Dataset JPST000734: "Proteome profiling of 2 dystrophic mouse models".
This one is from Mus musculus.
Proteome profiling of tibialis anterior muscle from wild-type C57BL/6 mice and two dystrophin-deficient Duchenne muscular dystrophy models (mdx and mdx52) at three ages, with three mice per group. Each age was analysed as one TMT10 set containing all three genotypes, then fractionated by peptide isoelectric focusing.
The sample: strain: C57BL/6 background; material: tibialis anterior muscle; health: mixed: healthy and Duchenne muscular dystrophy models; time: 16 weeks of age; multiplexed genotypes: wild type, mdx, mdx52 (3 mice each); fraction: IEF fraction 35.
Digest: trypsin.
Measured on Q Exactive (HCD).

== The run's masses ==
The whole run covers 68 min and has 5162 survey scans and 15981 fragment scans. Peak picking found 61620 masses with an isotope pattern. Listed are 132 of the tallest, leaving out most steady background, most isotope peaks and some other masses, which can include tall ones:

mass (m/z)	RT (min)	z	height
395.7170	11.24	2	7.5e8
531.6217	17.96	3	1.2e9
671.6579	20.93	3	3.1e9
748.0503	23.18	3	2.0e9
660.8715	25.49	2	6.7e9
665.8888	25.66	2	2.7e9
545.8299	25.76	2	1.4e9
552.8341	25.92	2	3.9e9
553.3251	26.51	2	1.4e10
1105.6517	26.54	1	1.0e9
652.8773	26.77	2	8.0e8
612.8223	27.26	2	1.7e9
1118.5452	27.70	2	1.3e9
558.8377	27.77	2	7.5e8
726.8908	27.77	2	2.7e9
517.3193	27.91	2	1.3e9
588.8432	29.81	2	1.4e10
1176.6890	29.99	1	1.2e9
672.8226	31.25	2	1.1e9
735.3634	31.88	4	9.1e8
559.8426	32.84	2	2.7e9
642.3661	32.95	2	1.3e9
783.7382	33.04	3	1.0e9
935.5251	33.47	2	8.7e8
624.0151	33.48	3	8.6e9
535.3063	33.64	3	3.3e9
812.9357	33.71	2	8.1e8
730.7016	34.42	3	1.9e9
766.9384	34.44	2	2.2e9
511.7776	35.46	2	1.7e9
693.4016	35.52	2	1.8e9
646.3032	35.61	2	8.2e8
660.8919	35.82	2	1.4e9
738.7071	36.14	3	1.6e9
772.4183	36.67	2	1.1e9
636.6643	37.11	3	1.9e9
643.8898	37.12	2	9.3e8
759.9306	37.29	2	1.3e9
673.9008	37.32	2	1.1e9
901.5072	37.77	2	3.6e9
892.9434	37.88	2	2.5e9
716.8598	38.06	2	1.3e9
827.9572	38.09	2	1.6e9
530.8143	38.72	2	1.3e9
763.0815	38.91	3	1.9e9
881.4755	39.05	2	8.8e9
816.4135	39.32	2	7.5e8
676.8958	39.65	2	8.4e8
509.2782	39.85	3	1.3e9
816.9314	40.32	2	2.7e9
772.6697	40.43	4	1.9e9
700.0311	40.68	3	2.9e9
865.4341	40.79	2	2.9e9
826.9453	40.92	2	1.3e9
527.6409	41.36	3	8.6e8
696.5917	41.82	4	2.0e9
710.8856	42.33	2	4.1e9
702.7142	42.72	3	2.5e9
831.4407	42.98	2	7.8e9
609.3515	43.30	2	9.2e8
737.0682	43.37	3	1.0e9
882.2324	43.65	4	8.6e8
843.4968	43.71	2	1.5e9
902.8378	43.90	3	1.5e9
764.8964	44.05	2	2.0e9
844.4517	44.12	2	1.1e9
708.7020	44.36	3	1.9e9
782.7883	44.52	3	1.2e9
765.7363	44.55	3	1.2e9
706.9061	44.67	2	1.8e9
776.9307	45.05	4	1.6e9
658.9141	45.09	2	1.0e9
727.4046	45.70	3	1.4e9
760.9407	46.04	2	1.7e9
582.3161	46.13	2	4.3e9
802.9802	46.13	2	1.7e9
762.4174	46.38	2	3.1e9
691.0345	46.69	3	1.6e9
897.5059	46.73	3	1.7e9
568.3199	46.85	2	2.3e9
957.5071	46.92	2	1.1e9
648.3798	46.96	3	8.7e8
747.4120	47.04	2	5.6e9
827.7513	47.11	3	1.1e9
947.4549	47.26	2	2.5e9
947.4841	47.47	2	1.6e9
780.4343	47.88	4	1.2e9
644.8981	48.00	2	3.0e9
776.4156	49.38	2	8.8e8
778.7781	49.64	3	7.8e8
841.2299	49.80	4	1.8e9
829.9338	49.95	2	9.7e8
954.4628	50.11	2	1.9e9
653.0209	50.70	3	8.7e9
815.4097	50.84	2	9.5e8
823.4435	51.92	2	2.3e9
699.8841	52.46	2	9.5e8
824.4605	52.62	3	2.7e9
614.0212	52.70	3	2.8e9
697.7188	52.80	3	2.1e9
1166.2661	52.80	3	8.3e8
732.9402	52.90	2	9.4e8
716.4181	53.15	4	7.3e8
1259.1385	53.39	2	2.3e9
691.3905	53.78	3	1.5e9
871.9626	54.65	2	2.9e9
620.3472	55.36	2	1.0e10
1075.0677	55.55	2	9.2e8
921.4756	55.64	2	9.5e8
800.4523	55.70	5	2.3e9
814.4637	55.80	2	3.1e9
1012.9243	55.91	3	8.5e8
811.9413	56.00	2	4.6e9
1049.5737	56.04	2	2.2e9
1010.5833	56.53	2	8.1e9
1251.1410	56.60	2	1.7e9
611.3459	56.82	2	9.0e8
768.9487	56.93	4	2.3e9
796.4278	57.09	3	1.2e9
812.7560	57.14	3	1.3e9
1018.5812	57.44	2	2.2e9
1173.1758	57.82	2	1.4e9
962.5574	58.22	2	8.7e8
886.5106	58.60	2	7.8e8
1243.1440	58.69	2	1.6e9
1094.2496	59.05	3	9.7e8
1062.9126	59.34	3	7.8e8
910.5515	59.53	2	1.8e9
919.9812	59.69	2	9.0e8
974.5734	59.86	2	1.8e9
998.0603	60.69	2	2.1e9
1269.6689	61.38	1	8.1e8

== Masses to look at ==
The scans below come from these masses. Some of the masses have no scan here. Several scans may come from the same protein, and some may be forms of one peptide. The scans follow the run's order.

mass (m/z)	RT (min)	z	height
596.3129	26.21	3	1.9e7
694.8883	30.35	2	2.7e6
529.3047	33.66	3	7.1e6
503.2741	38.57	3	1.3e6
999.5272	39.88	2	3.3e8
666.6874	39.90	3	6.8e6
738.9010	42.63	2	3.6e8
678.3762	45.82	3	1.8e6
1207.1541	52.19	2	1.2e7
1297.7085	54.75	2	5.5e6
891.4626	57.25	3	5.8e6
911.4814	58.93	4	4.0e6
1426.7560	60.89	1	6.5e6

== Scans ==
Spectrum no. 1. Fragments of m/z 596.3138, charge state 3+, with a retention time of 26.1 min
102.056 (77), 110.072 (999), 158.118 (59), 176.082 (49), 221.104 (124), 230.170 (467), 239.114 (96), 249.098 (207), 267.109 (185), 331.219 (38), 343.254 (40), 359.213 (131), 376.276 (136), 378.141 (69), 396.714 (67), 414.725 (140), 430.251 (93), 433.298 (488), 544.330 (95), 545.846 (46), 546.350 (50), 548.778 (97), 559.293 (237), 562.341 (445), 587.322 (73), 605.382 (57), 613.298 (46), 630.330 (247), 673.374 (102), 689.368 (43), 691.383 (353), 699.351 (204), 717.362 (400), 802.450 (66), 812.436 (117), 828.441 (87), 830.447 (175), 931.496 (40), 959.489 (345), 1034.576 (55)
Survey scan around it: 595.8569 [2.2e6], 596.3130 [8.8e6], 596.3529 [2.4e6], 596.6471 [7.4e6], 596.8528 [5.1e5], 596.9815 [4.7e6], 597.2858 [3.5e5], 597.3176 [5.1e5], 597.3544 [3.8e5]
Interpretation: (tmt)-EAEASLEHEEGK(tmt) (99%)
Source protein: Myosin-4 (Myh4, Q5SX39) (or a close relative)
What each peak is: 102.056: E immonium | 110.072: H immonium | 230.170: whole tag | 239.114: internal EH-CO | 249.098: internal EH-H2O | 267.109: internal EH | 331.219: a1 | 359.213: b1 | 376.276: y1 | 414.725: y5++ | 430.251: b2 | 433.298: y2 | 544.330: y3-H2O | 548.778: b8++ | 559.293: b3 | 562.341: y3 | 613.298: b9++ | 630.330: b4 | 673.374: y4-H2O | 689.368: a5 | 691.383: y4 | 699.351: b5-H2O | 717.362: b5 | 802.450: a6 | 812.436: b6-H2O | 828.441: y5 | 830.447: b6 | 931.496: a7 | 959.489: b7

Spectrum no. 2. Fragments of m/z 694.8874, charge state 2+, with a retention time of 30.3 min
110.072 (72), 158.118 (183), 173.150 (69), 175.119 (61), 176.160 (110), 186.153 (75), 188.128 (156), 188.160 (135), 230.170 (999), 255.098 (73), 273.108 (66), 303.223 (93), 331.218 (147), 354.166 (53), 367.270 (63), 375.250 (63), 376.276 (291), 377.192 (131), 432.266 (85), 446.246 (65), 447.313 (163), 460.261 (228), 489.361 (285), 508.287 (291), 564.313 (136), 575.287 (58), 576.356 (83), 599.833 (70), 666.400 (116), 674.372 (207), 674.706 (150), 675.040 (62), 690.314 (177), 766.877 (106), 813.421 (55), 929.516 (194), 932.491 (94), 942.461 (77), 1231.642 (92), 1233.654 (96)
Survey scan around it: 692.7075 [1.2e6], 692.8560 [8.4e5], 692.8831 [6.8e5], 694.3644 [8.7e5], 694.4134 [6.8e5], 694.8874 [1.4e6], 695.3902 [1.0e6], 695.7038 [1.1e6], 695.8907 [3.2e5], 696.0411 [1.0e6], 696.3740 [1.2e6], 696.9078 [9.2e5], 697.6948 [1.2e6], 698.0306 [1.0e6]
Interpretation: (tmt)-TEE(-h2o)LEEAK(tmt) (45%); else (tmt)-TEELE(-h2o)EAK(tmt) (45%)
These differ only in where the modification sits.
Source protein: Myosin-4 (Myh4, Q5SX39) (or a close relative)
What each peak is, assuming the first: 230.170: whole tag | 303.223: a1 | 331.218: b1 | 354.166: internal EE(-h2o)L | 376.276: y1 | 432.266: a2 | 447.313: y2 | 460.261: b2 | 576.356: y3 | 813.421: b5 | 929.516: y6 | 942.461: b6

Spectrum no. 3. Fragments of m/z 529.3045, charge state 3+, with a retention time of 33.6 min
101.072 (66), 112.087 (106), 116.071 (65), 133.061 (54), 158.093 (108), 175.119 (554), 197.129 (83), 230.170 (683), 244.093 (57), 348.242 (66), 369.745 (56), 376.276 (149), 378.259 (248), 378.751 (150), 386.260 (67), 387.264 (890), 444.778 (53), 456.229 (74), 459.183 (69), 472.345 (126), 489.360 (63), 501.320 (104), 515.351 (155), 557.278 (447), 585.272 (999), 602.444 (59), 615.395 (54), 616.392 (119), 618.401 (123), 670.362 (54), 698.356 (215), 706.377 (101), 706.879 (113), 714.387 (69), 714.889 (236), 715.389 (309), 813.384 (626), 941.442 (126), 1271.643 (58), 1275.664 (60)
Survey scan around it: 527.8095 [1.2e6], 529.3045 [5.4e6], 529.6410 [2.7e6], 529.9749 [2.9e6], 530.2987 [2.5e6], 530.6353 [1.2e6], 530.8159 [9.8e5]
Interpretation: (tmt)-D(-h2o)EEIDQLK(tmt)R (75%); else (tmt)-DE(-h2o)EIDQLK(tmt)R (15%)
These differ only in where the modification sits.
Source protein: Myosin-4 (Myh4, Q5SX39) (or a close relative)
What each peak is, assuming the first: 101.072: Q immonium | 112.087: R-NH3 immonium | 158.093: y1-NH3 | 175.119: y1 | 230.170: whole tag | 244.093: internal DQ | 378.751: y4-NH3++ | 387.264: y4++ | 444.778: y5++ | 456.229: b2 | 501.320: y6++ | 515.351: y2-NH3 | 557.278: a3 | 585.272: b3 | 670.362: a4 | 698.356: b4 | 813.384: b5 | 941.442: b6

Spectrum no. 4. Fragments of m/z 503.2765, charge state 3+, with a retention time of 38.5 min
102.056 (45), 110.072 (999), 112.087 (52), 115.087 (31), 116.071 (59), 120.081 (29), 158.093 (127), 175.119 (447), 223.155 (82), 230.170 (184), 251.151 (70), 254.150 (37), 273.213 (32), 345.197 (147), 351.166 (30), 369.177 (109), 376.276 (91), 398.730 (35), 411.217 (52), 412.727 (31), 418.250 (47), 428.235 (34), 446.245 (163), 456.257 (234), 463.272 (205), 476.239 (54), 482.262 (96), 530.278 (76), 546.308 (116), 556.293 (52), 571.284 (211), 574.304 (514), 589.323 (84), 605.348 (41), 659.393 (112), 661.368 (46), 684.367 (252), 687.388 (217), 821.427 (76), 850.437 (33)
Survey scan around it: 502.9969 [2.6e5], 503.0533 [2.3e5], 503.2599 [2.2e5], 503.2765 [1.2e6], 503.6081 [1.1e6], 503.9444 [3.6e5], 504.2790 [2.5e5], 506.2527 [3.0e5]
Interpretation: (tmt)-DTQLHLDD(-h2o)ALR (85%)
Source protein: Myosin-4 (Myh4, Q5SX39) (or a close relative)
What each peak is: 110.072: H immonium | 112.087: R-NH3 immonium | 158.093: y1-NH3 | 175.119: y1 | 223.155: internal LH-CO | 230.170: whole tag | 251.151: internal LH | 345.197: b1 | 411.217: y7++ | 412.727: b5++ | 418.250: a2 | 428.235: b2-H2O | 446.245: b2 | 456.257: y4 | 546.308: a3 | 556.293: b3-H2O | 571.284: y5 | 574.304: b3 | 659.393: a4 | 684.367: y6 | 687.388: b4 | 821.427: y7

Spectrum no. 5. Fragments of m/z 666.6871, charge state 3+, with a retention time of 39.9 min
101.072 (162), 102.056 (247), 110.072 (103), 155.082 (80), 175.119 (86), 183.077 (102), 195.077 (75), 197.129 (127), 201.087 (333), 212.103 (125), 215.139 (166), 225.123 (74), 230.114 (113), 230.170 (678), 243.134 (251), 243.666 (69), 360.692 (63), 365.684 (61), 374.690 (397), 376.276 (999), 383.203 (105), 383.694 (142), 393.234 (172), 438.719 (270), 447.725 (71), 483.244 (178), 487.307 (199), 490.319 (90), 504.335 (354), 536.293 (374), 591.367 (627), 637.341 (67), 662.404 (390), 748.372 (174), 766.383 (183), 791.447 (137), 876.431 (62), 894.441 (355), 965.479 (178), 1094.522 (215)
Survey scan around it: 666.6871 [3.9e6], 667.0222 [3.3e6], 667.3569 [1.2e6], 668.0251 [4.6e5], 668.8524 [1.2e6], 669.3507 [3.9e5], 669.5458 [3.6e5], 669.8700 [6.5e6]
Interpretation: (tmt)-YE(me)ETQAELEASQK(tmt) (90%)
Source protein: Myosin-4 (Myh4, Q5SX39)
What each peak is: 101.072: Q immonium | 102.056: E immonium | 183.077: internal AE-H2O | 201.087: internal AE | 212.103: internal TQ-H2O | 215.139: internal EL-CO | 225.123: internal EL-H2O | 230.114: internal TQ | 230.170: whole tag | 243.134: internal EL | 376.276: y1 | 393.234: b1 | 487.307: y2-NH3 | 504.335: y2 | 536.293: b2 | 591.367: y3 | 637.341: a3 | 662.404: y4 | 748.372: b4-H2O | 766.383: b4 | 791.447: y5 | 876.431: b5-H2O | 894.441: b5 | 965.479: b6 | 1094.522: b7

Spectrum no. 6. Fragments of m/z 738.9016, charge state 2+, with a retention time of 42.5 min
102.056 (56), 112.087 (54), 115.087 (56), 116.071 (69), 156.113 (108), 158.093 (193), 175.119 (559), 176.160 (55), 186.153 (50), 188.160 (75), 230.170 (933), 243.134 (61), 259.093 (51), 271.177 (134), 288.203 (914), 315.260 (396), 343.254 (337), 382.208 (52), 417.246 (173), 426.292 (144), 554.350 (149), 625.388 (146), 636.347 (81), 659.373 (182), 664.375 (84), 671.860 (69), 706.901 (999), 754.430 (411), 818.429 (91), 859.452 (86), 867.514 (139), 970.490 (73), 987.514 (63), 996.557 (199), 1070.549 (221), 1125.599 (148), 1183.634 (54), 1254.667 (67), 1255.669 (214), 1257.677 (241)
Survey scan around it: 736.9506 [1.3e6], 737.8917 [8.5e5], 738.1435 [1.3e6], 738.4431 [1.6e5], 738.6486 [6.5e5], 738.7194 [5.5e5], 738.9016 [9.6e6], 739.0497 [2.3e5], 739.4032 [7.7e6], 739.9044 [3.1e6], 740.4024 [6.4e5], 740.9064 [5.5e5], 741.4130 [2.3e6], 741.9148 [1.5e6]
Interpretation: (tmt)-LM(ox)QAEIEELR (99%)
Source protein: Myosin-4 (Myh4, Q5SX39)
What each peak is: 102.056: E immonium | 112.087: R-NH3 immonium | 158.093: y1-NH3 | 175.119: y1 | 230.170: whole tag | 271.177: y2-NH3 | 288.203: y2 | 315.260: a1 | 343.254: b1 | 417.246: y3 | 426.292: b2-CH4SO | 554.350: b3-CH4SO | 625.388: b4-CH4SO | 659.373: y5 | 706.901: p-CH4SO++ | 754.430: b5-CH4SO | 818.429: b5 | 859.452: y7 | 867.514: b6-CH4SO | 970.490: y8-NH3 | 987.514: y8 | 996.557: b7-CH4SO | 1070.549: y9-CH4SO | 1125.599: b8-CH4SO

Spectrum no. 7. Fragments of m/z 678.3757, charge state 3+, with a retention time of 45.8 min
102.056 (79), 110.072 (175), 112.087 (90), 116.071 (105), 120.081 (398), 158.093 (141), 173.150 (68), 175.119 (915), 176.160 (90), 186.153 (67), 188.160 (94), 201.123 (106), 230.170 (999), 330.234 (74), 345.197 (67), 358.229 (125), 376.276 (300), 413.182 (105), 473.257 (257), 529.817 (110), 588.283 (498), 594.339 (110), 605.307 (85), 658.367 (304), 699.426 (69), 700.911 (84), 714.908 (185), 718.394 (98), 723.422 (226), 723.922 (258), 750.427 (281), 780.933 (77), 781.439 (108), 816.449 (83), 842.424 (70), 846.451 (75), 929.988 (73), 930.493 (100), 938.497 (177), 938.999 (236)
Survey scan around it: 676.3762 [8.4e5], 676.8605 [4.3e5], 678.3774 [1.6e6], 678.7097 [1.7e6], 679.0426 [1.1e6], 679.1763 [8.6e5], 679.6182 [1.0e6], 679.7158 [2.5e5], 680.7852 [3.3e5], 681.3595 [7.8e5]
Interpretation: (tmt)-QDDLK(tmt)EQLAMVER (99%)
Source protein: Myosin-4 (Myh4, Q5SX39)
What each peak is: 102.056: E immonium | 112.087: R-NH3 immonium | 158.093: y1-NH3 | 175.119: y1 | 230.170: whole tag | 330.234: a1 | 358.229: b1 | 473.257: b2 | 529.817: b5++ | 588.283: b3 | 594.339: b6++ | 605.307: y5 | 658.367: b7++ | 714.908: b8++ | 718.394: y6 | 723.422: y10++ | 723.922: y10++ iso1 | 750.427: b9++ | 780.933: y11++ | 781.439: y11++ iso1 | 846.451: y7

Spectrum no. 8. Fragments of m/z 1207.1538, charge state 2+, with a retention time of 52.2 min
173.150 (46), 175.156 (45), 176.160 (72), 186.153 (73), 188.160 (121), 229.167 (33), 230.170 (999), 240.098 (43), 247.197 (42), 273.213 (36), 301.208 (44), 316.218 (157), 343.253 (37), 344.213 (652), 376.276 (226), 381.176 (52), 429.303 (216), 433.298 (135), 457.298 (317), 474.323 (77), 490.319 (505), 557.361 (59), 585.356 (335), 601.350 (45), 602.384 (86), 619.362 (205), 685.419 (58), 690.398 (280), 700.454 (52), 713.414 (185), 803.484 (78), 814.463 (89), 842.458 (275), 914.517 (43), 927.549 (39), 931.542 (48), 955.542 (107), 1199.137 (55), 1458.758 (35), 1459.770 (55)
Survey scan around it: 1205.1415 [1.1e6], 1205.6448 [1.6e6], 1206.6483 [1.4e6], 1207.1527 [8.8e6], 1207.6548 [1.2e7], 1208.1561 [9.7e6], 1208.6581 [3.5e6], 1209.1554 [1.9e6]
Interpretation: (tmt)-NLQQEISD(-h2o)LTEQIAEGGK(tmt) (60%); else (tmt)-NLQQEISDLTE(-h2o)QIAEGGK(tmt) (10%); else (tmt)-NLQQEISDLT(-h2o)EQIAEGGK(tmt) (10%); else (tmt)-NLQQEIS(-h2o)DLTEQIAEGGK(tmt) (10%)
These differ only in where the modification sits.
Source protein: Myosin-4 (Myh4, Q5SX39) (or a close relative)
What each peak is, assuming the first: 230.170: whole tag | 316.218: a1 | 344.213: b1 | 376.276: y1 | 429.303: a2 | 433.298: y2 | 457.298: b2 | 490.319: y3 | 557.361: a3 | 585.356: b3 | 601.350: y4-H2O | 619.362: y4 | 685.419: a4 | 690.398: y5 | 713.414: b4 | 803.484: y6 | 814.463: a5 | 842.458: b5 | 914.517: y7-NH3 | 927.549: a6 | 931.542: y7 | 955.542: b6 | 1458.758: y12 | 1459.770: y12 iso1

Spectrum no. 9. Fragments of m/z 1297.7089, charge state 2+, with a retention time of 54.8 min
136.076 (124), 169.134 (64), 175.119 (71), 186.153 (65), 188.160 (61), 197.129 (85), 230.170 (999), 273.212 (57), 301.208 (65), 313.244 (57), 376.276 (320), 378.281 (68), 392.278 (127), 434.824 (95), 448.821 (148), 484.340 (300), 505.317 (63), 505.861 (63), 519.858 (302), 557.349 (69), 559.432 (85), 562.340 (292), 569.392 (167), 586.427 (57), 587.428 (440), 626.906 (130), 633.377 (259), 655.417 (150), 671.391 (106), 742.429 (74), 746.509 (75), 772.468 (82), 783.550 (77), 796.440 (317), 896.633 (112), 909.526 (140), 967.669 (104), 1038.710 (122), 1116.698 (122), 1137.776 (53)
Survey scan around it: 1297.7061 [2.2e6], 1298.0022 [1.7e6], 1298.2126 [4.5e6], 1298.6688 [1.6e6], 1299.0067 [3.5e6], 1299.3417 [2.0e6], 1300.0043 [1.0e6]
Interpretation: (tmt)-VK(succ)NAYEESLDQLETLK(tmt)R (40%)
Source protein: Myosin-4 (Myh4, Q5SX39), if the peptide is right
What each peak is: 136.076: Y immonium | 175.119: y1 | 230.170: whole tag | 557.349: b2 | 671.391: b3 | 742.429: b4 | 746.509: y4 | 1116.698: y7

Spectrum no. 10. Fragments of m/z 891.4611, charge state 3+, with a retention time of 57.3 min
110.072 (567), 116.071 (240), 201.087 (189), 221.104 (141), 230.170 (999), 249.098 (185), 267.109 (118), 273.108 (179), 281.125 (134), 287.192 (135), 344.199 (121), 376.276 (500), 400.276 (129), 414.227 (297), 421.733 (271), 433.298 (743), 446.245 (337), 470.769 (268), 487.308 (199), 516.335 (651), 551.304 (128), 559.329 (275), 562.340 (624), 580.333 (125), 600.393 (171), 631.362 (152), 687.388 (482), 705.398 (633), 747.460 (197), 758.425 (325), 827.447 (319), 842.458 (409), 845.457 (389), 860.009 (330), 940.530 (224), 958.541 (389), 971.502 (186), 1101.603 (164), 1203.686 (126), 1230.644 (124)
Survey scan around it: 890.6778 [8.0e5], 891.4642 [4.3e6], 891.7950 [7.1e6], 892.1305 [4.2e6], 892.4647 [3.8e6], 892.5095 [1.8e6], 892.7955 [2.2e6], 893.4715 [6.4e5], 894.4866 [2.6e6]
Relative to scan 1, this peptide measures about 885.44 Da heavier. The peaks in common include scan 1's y1, y2 and y3.
Interpretation: (tmt)-SELQASLE(me)EAEASLEHE(me)EGK(tmt) (90%)
Source protein: Myosin-4 (Myh4, Q5SX39)
What each peak is: 110.072: H immonium | 201.087: internal EA | 230.170: whole tag | 249.098: internal EH-H2O | 267.109: internal EH | 273.108: internal E(me)E | 281.125: internal HE(me) | 344.199: y4-H2O++ | 376.276: y1 | 421.733: y5++ | 433.298: y2 | 446.245: b2 | 559.329: b3 | 562.340: y3 | 687.388: b4 | 705.398: y4 | 758.425: b5 | 827.447: b6-H2O | 842.458: y5 | 845.457: b6 | 940.530: b7-H2O | 958.541: b7 | 971.502: y6 | 1101.603: b8 | 1230.644: b9

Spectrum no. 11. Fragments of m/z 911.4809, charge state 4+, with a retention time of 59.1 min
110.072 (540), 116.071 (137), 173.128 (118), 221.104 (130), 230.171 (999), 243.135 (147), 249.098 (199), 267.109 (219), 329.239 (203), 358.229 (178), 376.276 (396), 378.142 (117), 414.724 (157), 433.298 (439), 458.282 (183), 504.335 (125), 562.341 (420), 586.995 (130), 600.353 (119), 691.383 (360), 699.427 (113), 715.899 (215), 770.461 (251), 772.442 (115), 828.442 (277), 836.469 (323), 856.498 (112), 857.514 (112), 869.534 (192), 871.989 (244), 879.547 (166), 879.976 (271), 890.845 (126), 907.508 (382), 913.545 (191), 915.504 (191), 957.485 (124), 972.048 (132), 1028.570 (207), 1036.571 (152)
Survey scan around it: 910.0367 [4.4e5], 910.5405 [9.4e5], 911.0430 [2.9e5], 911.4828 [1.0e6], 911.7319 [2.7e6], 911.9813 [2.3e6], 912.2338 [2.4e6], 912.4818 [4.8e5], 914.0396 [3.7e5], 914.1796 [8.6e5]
Interpretation: no confident match

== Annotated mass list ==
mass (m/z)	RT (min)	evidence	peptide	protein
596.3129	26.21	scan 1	(tmt)-EAEASLEHEEGK(tmt)	Myh4 (or a close relative)
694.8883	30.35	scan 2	(tmt)-TEE(-h2o)LEEAK(tmt) (site uncertain)	Myh4 (or a close relative)
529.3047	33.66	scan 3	(tmt)-D(-h2o)EEIDQLK(tmt)R (site uncertain)	Myh4 (or a close relative)
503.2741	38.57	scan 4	(tmt)-DTQLHLDD(-h2o)ALR	Myh4 (or a close relative)
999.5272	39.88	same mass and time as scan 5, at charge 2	(tmt)-YE(me)ETQAELEASQK(tmt)	Myh4
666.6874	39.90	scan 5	(tmt)-YE(me)ETQAELEASQK(tmt)	Myh4
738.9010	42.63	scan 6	(tmt)-LM(ox)QAEIEELR	Myh4
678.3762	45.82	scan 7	(tmt)-QDDLK(tmt)EQLAMVER	Myh4
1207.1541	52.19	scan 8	(tmt)-NLQQEISD(-h2o)LTEQIAEGGK(tmt) (site uncertain)	Myh4 (or a close relative)
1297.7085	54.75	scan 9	(tmt)-VK(succ)NAYEESLDQLETLK(tmt)R (only a guess)	Myh4, if the peptide is right
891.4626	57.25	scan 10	(tmt)-SELQASLE(me)EAEASLEHE(me)EGK(tmt)	Myh4
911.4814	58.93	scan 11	unknown	-
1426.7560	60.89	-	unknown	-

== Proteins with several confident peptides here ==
- Scans 1, 2, 3, 4, 5, 6, 7, 8 and 10: 9 peptides of Myosin-4 (Myh4, Q5SX39). These scans cover residues 1387-1394, 1464-1476, 1508-1525, 1542-1561, 1584-1592, 1656-1666, 1668-1680 and 1684-1693 of its 1939 residues. 5 of the peptides could also come from a close relative. Scan 9 may belong here too.